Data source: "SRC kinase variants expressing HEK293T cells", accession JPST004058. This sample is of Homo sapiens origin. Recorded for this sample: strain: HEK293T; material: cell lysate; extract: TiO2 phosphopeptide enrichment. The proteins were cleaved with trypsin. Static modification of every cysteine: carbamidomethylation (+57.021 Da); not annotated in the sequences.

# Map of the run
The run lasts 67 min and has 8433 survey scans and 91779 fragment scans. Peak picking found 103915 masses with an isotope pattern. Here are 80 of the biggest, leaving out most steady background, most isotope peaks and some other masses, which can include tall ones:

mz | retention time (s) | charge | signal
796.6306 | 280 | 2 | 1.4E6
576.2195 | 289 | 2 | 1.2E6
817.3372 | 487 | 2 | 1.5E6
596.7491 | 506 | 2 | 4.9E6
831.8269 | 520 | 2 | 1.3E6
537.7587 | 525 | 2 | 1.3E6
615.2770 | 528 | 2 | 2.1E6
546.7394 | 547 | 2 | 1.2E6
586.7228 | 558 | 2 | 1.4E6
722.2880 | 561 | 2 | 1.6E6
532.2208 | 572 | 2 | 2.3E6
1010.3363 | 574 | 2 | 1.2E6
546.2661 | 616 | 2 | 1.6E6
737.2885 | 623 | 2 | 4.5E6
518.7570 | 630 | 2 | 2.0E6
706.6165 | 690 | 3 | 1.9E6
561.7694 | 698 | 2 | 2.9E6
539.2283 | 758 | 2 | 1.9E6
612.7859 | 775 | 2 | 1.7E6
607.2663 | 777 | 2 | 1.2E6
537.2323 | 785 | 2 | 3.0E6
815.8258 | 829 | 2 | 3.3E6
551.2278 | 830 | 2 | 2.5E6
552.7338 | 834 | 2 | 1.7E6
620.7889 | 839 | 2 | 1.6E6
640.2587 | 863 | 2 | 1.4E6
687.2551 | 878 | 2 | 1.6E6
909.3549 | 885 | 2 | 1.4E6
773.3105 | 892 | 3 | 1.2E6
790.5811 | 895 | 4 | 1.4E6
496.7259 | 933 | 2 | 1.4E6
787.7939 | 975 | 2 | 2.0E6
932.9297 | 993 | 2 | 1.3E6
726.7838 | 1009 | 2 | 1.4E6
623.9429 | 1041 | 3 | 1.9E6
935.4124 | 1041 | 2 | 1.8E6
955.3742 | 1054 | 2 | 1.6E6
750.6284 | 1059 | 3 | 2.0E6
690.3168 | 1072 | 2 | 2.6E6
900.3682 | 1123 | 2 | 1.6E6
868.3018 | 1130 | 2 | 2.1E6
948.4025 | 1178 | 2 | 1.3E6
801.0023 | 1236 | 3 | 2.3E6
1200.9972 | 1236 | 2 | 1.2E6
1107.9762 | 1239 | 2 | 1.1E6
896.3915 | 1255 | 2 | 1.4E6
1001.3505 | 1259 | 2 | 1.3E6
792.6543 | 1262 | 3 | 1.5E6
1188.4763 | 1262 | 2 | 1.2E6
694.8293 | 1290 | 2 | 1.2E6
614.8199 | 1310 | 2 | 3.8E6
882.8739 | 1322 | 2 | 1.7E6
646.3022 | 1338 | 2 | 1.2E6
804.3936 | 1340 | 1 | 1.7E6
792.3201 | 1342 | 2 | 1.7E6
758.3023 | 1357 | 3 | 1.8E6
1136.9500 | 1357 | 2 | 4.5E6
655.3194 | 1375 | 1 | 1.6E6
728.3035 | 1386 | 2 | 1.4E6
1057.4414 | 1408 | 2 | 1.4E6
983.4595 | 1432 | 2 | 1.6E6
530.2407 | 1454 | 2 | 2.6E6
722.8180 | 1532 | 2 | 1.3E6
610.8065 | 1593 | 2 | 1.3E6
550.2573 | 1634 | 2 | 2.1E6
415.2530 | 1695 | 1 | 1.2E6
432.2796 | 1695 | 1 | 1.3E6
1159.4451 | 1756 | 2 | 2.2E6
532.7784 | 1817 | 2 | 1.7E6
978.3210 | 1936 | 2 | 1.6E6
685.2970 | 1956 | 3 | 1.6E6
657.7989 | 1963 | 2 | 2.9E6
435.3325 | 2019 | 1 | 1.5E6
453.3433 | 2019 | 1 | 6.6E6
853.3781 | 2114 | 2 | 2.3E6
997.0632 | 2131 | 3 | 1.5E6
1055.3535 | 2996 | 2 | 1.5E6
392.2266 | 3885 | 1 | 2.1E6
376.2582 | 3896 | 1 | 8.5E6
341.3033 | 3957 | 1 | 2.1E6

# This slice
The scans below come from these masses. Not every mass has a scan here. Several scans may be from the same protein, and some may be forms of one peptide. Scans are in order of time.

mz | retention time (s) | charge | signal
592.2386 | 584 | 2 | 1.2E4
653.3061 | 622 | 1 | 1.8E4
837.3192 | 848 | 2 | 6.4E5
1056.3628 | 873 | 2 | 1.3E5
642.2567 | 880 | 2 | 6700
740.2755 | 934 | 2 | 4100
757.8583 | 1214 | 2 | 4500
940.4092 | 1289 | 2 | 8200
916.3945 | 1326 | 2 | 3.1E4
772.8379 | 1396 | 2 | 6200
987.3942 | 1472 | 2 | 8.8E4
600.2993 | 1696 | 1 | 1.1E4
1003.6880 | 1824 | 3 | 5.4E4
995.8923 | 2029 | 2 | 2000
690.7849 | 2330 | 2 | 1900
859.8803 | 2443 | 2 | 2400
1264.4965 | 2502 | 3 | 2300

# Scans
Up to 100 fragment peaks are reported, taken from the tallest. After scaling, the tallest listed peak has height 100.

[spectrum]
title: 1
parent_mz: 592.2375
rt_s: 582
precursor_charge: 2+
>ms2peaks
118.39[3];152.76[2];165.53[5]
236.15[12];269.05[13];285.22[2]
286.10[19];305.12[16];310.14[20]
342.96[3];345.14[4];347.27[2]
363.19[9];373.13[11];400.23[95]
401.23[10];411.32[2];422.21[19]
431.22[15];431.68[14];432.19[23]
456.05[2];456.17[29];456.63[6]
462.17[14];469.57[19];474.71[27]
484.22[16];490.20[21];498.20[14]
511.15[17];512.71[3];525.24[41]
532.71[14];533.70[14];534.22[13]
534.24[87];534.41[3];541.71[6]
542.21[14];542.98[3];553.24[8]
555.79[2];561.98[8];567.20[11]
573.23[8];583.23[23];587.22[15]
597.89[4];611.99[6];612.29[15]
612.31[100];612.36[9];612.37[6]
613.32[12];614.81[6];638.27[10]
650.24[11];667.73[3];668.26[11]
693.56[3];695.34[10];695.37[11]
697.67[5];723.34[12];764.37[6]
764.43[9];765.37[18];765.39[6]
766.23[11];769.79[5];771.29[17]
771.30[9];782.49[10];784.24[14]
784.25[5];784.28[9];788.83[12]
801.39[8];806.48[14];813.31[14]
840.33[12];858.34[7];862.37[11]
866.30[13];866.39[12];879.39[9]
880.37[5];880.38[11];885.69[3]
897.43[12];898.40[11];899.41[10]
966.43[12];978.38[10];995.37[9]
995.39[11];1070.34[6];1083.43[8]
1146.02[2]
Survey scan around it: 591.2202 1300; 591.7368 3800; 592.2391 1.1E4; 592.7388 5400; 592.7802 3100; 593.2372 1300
Proposed sequence: TSDST[Phospho]PDPQR
Est. probability: 55%
Other possibilities: TSDS[Phospho]TPDPQR, probability 35%; TS[Phospho]DSTPDPQR, probability 5%
These differ only in where the modification sits.
From: Nuclear pore complex protein Nup98-Nup96 (NUP98, P52948)
Peak annotations under the best match:
y(5) 612.31
y(3) 400.23
parent-H2O²⁺ 583.23
PDP internal 310.14
b(3)-H2O 286.10
y(9)-H2O²⁺ 532.71
y(8)²⁺ 498.20
b(7) 784.24
y(7)-H2O²⁺ 431.68
b(4)-H2O 373.13
b(7)-H2O 766.23
y(8) 995.39
y(6)-H3PO4 695.34
y(9)²⁺ 541.71
y(7) 880.37

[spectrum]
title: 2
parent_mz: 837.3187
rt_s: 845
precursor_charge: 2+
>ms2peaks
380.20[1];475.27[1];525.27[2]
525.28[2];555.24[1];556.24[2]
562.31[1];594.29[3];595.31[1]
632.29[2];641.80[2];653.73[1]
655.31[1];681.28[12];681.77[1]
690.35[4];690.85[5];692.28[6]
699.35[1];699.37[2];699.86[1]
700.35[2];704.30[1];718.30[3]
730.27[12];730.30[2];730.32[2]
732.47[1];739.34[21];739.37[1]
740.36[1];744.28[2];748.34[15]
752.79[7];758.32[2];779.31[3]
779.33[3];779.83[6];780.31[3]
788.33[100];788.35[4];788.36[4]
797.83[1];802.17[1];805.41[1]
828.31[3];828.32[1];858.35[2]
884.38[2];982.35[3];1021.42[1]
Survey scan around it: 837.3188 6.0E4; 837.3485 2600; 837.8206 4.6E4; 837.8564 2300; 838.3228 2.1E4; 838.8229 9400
Proposed sequence: unknown

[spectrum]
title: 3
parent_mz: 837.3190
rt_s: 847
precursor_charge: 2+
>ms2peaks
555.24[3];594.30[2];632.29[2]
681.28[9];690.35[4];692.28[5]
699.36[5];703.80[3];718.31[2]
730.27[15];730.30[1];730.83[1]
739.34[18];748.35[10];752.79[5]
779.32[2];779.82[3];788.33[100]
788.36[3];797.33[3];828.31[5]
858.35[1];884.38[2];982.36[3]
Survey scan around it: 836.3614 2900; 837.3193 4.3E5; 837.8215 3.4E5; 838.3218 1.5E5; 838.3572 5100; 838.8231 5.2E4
Proposed sequence: none found

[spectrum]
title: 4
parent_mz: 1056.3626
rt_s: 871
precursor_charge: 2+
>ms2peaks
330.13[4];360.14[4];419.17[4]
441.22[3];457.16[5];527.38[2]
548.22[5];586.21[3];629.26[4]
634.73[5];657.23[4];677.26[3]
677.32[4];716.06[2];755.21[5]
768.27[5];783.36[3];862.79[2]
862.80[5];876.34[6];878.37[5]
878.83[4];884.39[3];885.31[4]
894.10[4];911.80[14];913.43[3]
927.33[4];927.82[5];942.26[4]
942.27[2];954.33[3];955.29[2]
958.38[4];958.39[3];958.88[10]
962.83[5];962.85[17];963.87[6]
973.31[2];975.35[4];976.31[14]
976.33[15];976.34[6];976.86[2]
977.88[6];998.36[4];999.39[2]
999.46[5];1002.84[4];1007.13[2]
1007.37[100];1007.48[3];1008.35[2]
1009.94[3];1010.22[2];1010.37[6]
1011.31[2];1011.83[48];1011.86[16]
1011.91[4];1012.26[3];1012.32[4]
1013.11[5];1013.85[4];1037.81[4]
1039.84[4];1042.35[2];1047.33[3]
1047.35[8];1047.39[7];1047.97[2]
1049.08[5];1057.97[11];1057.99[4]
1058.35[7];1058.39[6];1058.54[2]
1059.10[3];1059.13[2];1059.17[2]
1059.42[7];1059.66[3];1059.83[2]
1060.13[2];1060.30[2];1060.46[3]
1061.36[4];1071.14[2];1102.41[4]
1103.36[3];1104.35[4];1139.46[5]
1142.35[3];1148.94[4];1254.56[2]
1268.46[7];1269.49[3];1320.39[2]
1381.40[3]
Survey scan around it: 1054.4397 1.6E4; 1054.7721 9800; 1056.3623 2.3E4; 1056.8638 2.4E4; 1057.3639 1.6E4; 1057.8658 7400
Proposed sequence: RQY[Phospho]HESEEES[Phospho]EEEEAA
Est. probability: 70%
Other possibilities: RQYHES[Phospho]EEES[Phospho]EEEEAA, probability 25%
These differ only in where the modification sits.
From: Probable RNA-binding protein EIF1AD (EIF1AD, Q8N9N8)
Peak annotations under the best match:
parent-H3PO4²⁺ 1007.37
b(15)²⁺ 1011.83
b(15)-H3PO4²⁺ 962.85
b(13)²⁺ 911.80
b(14)²⁺ 976.31
parent-H2O²⁺ 1047.35
b(9) 1268.46
b(7) 1010.37
b(13)-H3PO4²⁺ 862.80
y(5) 548.22
b(9)²⁺ 634.73
b(14)-H3PO4²⁺ 927.33
y(4) 419.17
b(15)-H2O²⁺ 1002.84
y(6) 677.26
y(8)-H2O 955.29
y(8) 973.31

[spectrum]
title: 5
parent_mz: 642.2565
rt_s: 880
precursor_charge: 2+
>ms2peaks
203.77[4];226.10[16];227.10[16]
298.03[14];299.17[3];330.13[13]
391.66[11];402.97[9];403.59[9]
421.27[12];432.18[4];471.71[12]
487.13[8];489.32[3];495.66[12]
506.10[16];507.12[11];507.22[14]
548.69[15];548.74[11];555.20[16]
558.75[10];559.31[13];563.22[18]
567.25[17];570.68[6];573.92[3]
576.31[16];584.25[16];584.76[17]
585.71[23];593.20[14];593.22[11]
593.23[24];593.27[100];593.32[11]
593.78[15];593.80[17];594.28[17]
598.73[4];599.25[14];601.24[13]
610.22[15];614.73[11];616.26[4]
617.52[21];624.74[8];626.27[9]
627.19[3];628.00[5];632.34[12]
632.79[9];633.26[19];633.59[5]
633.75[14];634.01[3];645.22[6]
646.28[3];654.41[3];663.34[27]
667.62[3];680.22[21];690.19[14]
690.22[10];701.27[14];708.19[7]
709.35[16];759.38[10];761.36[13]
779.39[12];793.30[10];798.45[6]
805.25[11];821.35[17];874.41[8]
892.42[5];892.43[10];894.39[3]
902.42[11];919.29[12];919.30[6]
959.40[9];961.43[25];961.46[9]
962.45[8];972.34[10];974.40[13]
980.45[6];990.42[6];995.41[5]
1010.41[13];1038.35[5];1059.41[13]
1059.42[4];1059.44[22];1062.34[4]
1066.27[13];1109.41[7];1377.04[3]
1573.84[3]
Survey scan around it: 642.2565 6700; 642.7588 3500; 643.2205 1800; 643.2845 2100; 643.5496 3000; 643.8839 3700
Proposed sequence: SHS[Phospho]DNSPNAFK
Est. probability: 90%
Other possibilities: S[Phospho]HSDNSPNAFK, probability 5%
These differ only in where the modification sits.
From: Sorbin and SH3 domain-containing protein 2 (SORBS2, O94875)
Peak annotations under the best match:
parent-H3PO4²⁺ 593.27
y(6) 663.34
y(9)-H3PO4 961.43
parent-H2O²⁺ 633.26
y(5) 576.31
b(6)-H3PO4 610.22
parent-NH3²⁺ 633.75
b(6)-H2O 690.19
b(8) 919.29
b(9)²⁺ 495.66
b(7) 805.25
b(4) 507.12
y(7)-H2O 759.38
y(8)-H2O 874.41
b(6) 708.19
y(8) 892.42
y(9) 1059.42
y(10)²⁺ 598.73

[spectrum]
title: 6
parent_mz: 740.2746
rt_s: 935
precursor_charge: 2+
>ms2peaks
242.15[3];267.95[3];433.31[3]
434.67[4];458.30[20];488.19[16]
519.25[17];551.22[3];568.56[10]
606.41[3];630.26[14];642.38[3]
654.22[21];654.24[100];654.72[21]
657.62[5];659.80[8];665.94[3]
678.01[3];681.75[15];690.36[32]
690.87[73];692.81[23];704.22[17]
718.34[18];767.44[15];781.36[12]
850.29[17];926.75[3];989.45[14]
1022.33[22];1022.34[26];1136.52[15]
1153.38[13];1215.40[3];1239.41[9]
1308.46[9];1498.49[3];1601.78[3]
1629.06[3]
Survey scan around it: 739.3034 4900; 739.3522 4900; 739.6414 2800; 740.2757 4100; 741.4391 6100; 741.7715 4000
Proposed sequence: TAPGMGDQSGCY[Phospho]R
Est. probability: 80%
Other possibilities: TAPGMGDQS[Phospho]GCYR, probability 10%
These differ only in where the modification sits.
From: RNA-binding protein 4 (RBM4, Q9BWF3) (or a close relative)
Peak annotations under the best match:
y(11)²⁺ 654.24
y(8) 1022.34
y(6) 850.29
y(5)-H2O 704.22
b(7) 630.26
y(9) 1153.38
a(3) 242.15

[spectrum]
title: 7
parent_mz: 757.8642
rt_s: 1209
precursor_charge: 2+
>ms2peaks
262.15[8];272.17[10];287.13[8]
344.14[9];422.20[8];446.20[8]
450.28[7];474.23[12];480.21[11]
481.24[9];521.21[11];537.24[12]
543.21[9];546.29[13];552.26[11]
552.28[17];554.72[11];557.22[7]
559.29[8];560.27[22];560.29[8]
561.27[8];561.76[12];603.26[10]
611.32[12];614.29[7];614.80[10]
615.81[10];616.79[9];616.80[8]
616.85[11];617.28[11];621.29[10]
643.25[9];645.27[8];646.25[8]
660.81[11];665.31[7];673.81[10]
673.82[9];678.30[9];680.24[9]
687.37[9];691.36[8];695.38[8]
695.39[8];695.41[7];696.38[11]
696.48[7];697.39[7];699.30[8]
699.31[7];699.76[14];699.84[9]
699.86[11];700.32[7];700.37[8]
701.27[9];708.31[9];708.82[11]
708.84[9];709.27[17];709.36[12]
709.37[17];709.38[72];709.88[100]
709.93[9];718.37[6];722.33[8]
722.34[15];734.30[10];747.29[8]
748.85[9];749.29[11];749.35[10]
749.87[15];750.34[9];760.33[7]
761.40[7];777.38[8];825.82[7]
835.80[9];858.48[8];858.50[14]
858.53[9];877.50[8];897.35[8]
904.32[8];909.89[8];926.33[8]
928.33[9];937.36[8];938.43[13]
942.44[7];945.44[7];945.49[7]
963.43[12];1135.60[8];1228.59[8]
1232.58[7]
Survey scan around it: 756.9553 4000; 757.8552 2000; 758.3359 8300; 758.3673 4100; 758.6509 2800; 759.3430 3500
Proposed sequence: APNPTATS[Phospho]PPASAPR
Est. probability: 70%
Other possibilities: APNPTAT[Phospho]SPPASAPR, probability 15%
These differ only in where the modification sits.
From: Coiled-coil domain-containing protein 71 (CCDC71, Q8IV32)
Peak annotations under the best match:
b(6) 552.28
b(8)-H3PO4 722.34
y(9) 963.43
y(2) 272.17
parent-NH3²⁺ 749.35
y(13)²⁺ 673.81
y(12)²⁺ 616.79
b(5) 481.24
parent-H2O²⁺ 748.85
y(7) 695.38
y(14)²⁺ 722.33
y(12) 1232.58

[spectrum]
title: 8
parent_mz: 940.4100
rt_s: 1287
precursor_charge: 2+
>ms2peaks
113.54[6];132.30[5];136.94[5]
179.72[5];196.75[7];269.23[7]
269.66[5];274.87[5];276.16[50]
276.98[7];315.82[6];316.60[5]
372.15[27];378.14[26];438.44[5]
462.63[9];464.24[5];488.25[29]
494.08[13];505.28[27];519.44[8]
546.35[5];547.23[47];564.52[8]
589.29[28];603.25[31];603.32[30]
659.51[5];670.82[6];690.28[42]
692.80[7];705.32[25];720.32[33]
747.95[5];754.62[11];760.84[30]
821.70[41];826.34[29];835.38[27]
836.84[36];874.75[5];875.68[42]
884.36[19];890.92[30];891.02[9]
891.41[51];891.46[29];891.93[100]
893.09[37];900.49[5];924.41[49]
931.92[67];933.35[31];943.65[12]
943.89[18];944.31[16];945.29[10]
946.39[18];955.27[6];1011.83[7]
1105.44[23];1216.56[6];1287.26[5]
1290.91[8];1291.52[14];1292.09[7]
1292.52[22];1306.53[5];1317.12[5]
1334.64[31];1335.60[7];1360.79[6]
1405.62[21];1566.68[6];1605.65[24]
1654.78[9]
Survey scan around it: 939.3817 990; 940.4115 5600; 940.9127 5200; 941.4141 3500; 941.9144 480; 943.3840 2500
Proposed sequence: PLS[Phospho]PAGSSQEAADTPDTR
Est. probability: 50%
From: Probable splicing factor YJU2B (YJU2B, P13994), if the peptide is right
Peak annotations:
parent-H3PO4²⁺ 891.41
y(2) 276.16
b(7) 690.28
b(6) 603.25
y(4) 488.25
y(16)-H2O²⁺ 826.34
y(5) 589.29
b(6)-H3PO4 505.28
b(3) 378.14
b(11) 1105.44
b(13)+i 1292.52
y(14) 1405.62
b(13) 1291.52

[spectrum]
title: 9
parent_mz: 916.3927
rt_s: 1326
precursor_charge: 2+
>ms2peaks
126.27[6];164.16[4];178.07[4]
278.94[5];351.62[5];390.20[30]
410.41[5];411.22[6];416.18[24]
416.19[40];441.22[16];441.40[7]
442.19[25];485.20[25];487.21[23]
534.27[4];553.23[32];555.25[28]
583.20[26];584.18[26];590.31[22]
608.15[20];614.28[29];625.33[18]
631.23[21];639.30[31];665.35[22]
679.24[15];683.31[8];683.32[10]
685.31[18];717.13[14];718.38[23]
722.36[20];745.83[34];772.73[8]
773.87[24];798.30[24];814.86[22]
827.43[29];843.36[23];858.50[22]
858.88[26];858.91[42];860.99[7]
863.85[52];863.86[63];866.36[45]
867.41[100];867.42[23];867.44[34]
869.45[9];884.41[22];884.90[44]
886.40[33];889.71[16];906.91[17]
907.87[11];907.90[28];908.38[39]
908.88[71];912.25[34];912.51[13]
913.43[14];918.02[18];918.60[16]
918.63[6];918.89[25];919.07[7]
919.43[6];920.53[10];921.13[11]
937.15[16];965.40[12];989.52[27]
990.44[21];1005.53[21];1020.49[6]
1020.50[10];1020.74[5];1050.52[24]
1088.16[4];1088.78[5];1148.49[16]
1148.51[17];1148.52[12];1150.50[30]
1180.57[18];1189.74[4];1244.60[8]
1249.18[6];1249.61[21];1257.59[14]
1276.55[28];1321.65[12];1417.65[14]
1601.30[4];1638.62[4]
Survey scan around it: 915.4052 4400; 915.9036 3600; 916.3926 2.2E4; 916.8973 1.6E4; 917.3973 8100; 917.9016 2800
Proposed sequence: DGDKS[Phospho]PM[Oxidation]SSLQISNEK
Est. probability: 99%
From: Death domain-associated protein 6 (DAXX, Q9UER7)
Peak annotations:
parent-H3PO4²⁺ 867.41
y(3) 390.20
y(15)²⁺ 858.88
b(5)-H3PO4 485.20
b(4) 416.18
b(15)²⁺ 843.36
y(6) 718.38
y(5) 590.31
y(11) 1249.61
y(9) 1005.53
b(12)-H3PO4 1257.59
parent-NH3²⁺ 907.87

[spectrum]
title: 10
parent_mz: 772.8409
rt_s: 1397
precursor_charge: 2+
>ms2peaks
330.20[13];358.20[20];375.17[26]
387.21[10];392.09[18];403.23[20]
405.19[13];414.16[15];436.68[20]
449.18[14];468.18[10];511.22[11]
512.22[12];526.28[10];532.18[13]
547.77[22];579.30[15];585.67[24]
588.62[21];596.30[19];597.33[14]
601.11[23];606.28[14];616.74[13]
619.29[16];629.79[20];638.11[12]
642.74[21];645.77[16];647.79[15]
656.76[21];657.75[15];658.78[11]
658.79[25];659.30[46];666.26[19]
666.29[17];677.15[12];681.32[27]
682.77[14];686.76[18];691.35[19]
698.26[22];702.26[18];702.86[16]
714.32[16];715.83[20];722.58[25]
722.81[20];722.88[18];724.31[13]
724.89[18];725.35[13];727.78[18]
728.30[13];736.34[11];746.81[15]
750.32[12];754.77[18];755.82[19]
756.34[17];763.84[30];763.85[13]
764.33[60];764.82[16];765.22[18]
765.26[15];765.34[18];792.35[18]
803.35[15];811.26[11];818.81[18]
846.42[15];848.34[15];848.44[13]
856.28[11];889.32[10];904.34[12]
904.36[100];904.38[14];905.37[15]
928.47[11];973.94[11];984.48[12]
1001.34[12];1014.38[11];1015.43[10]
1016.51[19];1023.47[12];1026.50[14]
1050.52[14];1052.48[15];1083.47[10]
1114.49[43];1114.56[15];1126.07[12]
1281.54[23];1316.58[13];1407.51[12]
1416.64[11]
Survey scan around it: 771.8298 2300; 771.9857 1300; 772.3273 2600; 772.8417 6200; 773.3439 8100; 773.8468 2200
Proposed sequence: QTGSGPLGNSY[Phospho]VER
Est. probability: 70%
Other possibilities: QTGSGPLGNS[Phospho]YVER, probability 20%
These differ only in where the modification sits.
From: Death domain-associated protein 6 (DAXX, Q9UER7)
Peak annotations under the best match:
y(7) 904.36
parent-NH3²⁺ 764.33
y(9) 1114.49
parent-H2O²⁺ 763.84
b(8)-NH3 681.32
y(11)²⁺ 629.79
y(3) 403.23
b(5)-NH3 414.16
y(13) 1416.64
b(6)-NH3 511.22

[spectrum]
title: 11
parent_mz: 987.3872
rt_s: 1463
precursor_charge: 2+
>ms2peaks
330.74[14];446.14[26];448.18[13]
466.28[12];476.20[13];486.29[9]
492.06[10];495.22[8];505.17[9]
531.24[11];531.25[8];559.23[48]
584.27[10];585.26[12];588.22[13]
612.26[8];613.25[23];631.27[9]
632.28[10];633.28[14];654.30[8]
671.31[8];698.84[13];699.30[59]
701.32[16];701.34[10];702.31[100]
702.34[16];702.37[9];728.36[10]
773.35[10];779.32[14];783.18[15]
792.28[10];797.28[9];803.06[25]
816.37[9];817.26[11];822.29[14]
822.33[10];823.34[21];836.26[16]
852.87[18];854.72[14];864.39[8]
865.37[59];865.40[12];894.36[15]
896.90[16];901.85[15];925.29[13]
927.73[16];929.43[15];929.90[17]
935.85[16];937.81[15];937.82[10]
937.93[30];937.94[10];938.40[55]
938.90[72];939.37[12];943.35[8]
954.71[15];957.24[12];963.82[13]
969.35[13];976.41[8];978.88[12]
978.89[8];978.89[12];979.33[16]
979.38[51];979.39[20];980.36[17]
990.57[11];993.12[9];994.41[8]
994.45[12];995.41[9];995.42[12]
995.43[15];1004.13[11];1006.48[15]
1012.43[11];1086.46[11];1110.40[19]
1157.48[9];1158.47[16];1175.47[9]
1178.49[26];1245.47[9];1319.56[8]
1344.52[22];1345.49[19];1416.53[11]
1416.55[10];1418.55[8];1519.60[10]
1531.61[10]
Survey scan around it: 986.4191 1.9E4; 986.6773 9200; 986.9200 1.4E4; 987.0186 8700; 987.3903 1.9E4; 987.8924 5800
Proposed sequence: DSENLAS[Phospho]PSEYPENGER
Est. probability: 85%
Other possibilities: DSENLASPS[Phospho]EYPENGER, probability 5%
These differ only in where the modification sits.
From: Nuclear pore complex protein Nup98-Nup96 (NUP98, P52948)
Peak annotations under the best match:
parent-H3PO4²⁺+i 938.90
b(7)-H3PO4 699.30
parent-H3PO4²⁺ 938.40
b(5) 559.23
b(4) 446.14
b(6)-NH3 613.25
y(11) 1344.52
b(10) 1110.40
y(6) 701.32
parent-NH3²⁺ 978.88
a(5) 531.24
b(10)-H3PO4 1012.43
b(11)-H3PO4 1175.47
b(7) 797.28
y(7) 864.39
y(8)-NH3 976.41
b(6)-H2O 612.26

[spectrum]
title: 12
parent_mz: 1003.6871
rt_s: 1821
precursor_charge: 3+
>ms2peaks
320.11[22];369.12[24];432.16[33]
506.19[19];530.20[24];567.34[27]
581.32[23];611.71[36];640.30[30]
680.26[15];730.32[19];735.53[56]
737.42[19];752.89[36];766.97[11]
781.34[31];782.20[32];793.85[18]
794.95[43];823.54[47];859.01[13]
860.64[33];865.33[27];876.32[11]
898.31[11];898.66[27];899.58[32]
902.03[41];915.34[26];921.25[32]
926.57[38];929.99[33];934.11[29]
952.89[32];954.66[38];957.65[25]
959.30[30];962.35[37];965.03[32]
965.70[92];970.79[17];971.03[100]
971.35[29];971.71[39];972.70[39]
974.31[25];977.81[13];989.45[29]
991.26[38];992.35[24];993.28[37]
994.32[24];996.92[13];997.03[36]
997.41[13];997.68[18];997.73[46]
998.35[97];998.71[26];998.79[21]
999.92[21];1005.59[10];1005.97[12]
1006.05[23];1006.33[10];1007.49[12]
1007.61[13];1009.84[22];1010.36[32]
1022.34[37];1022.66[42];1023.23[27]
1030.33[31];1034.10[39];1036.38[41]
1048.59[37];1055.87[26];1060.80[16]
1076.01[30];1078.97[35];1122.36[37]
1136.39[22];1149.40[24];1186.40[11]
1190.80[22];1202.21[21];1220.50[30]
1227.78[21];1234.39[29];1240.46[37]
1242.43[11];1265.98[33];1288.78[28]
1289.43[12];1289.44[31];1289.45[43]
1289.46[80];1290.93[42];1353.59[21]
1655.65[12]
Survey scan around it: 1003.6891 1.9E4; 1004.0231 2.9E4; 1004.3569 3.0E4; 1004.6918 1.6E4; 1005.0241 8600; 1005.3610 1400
Proposed sequence: EGMNPSYDEY[Phospho]ADS[Phospho]DEDQHDAYLER
Est. probability: 35%
Other possibilities: EGMNPSYDEYADS[Phospho]DEDQHDAY[Phospho]LER, probability 10%
These differ only in where the modification sits.
From: FACT complex subunit SSRP1 (SSRP1, Q08945), if the peptide is right
Peak annotations under the best match:
parent-H3PO4³⁺ 971.03
y(20)²⁺ 1289.45
y(20)-H3PO4²⁺ 1240.46
b(18)²⁺ 1122.36
b(4) 432.16
y(12)-H3PO4²⁺ 730.32
parent-H2O³⁺ 997.68
b(8)-H2O 876.32
b(9)-NH3 1006.33

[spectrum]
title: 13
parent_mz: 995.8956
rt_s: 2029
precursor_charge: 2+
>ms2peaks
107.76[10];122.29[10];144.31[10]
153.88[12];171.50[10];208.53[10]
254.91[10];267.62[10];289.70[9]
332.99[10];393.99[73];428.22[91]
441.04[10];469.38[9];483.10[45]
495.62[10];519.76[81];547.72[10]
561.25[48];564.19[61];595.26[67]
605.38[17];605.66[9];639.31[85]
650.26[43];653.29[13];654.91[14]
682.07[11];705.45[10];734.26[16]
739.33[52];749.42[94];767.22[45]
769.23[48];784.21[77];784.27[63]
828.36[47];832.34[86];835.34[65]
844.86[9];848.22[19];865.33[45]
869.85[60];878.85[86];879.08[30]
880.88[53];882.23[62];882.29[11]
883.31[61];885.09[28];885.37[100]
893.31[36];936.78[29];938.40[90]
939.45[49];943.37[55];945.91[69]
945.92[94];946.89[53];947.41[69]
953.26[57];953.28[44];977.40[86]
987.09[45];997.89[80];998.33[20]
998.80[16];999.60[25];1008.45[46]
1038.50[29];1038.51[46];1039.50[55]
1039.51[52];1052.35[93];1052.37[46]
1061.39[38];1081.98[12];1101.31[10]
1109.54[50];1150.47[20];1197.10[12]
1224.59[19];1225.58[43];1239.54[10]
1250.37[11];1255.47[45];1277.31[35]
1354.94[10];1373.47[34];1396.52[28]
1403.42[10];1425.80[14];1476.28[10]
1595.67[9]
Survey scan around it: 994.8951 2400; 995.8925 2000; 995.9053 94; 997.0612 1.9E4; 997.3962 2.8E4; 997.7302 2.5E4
Proposed sequence: HPCSLGSSLVADY[Phospho]SDSES
Est. probability: 80%
Other possibilities: HPCSLGSSLVADYS[Phospho]DSES, probability 15%
These differ only in where the modification sits.
From: Probable splicing factor YJU2B (YJU2B, P13994)
Peak annotations under the best match:
y(9) 1052.35
b(16)²⁺ 878.85
b(10)²⁺ 519.76
b(5) 595.26
b(15)²⁺ 835.34
y(7) 882.23
b(16)-H2O²⁺ 869.85
b(17)²⁺ 943.37
parent-H3PO4²⁺ 946.89
b(7) 739.33
b(11) 1109.54
b(9) 939.45
y(6) 767.22
y(8) 953.28
b(10) 1038.50
y(13) 1396.52
b(12) 1224.59

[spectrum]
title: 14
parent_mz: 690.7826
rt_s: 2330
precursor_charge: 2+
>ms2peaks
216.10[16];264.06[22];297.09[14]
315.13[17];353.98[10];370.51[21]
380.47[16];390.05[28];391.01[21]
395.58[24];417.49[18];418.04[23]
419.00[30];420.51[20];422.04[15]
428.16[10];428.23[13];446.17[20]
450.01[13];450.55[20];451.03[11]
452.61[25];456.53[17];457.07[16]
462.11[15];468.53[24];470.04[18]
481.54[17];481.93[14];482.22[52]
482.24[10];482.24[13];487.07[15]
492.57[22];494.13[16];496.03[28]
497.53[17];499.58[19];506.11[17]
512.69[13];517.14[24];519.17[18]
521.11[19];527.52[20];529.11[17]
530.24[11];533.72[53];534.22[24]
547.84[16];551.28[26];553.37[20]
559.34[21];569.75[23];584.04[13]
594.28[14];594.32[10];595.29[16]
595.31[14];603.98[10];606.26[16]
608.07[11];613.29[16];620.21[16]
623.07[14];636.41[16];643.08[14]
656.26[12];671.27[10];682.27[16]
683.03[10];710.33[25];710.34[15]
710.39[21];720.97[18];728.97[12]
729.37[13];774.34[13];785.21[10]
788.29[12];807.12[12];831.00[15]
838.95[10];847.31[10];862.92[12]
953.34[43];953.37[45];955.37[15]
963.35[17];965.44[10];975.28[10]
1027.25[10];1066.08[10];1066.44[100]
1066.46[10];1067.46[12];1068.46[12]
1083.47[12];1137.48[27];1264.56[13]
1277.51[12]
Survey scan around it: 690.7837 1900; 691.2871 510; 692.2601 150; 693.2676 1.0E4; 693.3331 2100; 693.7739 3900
Proposed sequence: NEALY[Phospho]DICFR
Est. probability: 99%
From: Tubulin beta chain (TUBB, P07437) (or a close relative)
Peak annotations:
y(7) 1066.44
y(7)²⁺ 533.72
y(3) 482.22
y(6) 953.37
y(8) 1137.48
y(5) 710.33
b(3) 315.13
a(2) 216.10
parent-NH3²⁺ 682.27
y(4) 595.31
ALY[Phospho] internal 428.16

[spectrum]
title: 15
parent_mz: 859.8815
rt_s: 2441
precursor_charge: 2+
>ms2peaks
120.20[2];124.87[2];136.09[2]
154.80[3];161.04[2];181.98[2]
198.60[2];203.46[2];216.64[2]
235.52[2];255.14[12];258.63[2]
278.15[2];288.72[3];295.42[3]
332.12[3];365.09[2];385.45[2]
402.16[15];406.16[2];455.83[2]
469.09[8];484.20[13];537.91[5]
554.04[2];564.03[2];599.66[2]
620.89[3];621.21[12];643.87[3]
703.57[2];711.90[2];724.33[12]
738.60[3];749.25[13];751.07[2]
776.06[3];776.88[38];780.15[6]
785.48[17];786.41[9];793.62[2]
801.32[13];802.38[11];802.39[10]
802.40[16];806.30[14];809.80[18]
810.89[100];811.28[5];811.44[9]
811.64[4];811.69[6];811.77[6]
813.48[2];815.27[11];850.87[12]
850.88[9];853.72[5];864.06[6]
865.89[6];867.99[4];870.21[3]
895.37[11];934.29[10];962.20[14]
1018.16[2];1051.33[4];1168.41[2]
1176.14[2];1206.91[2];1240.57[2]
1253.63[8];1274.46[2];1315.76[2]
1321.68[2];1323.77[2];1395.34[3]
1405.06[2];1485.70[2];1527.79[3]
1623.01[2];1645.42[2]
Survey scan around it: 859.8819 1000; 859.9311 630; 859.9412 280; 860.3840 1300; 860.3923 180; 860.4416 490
Proposed sequence: S[Phospho]PNSHDSEPWTLLR
Est. probability: 60%
From: Calmodulin-regulated spectrin-associated protein 1 (CAMSAP1, Q5T5Y3), if the peptide is right
Peak annotations:
parent-H3PO4²⁺ 810.89
y(6) 785.48
parent-H2O²⁺ 850.87
b(8) 934.29
y(10) 1253.63

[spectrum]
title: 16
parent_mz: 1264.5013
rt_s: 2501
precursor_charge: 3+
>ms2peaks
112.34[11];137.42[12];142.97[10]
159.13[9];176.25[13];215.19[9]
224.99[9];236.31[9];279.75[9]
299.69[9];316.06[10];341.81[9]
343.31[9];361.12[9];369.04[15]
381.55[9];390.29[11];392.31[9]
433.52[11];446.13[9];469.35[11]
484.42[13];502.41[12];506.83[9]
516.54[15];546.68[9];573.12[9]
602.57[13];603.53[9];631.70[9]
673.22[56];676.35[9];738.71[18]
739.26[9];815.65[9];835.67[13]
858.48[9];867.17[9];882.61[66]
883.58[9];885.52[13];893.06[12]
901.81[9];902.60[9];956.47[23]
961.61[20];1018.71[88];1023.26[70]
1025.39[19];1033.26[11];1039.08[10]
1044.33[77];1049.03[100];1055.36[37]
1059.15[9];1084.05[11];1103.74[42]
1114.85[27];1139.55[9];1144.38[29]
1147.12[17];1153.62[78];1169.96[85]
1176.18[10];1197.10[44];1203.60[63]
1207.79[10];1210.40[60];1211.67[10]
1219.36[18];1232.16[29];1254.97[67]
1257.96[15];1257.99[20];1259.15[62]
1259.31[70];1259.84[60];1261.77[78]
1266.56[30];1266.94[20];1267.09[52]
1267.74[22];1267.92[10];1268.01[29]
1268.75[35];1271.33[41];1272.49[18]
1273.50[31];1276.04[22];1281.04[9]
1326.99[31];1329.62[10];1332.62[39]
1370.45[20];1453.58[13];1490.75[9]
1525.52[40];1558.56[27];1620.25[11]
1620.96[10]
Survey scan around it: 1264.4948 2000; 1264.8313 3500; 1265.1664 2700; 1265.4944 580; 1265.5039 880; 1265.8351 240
Proposed sequence: no reliable match

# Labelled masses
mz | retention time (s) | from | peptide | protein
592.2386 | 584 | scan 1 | TSDST[Phospho]PDPQR (site uncertain) | NUP98
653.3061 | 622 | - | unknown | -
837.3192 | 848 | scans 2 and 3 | unknown | -
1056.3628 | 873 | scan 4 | RQY[Phospho]HESEEES[Phospho]EEEEAA (site uncertain) | EIF1AD
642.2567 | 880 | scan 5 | SHS[Phospho]DNSPNAFK (site uncertain) | SORBS2
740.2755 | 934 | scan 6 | TAPGMGDQSGCY[Phospho]R (site uncertain) | RBM4 (or a close relative)
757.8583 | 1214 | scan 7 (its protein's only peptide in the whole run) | APNPTATS[Phospho]PPASAPR (site uncertain) | CCDC71 (rests on one peptide)
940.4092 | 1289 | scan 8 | PLS[Phospho]PAGSSQEAADTPDTR (uncertain) | YJU2B, if the peptide is right
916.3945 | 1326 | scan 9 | DGDKS[Phospho]PM[Oxidation]SSLQISNEK | DAXX
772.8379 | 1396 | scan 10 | QTGSGPLGNSY[Phospho]VER (site uncertain) | DAXX
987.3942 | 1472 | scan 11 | DSENLAS[Phospho]PSEYPENGER (site uncertain) | NUP98
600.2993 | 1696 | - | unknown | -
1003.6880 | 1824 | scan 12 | EGMNPSYDEY[Phospho]ADS[Phospho]DEDQHDAYLER (only a guess) | SSRP1, if the peptide is right
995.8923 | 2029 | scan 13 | HPCSLGSSLVADY[Phospho]SDSES (site uncertain) | YJU2B
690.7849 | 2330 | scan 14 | NEALY[Phospho]DICFR | TUBB (or a close relative)
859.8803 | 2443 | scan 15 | S[Phospho]PNSHDSEPWTLLR (uncertain) | CAMSAP1, if the peptide is right
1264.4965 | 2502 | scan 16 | unknown | -

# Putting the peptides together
- Scans 1 and 11: 2 peptides of Nuclear pore complex protein Nup98-Nup96 (NUP98, P52948). These scans cover residues 617-633 and 1768-1777 of its 1817 residues.
- Scans 9 and 10: 2 peptides of Death domain-associated protein 6 (DAXX, Q9UER7). These scans cover residues 491-506 and 638-651 of its 740 residues.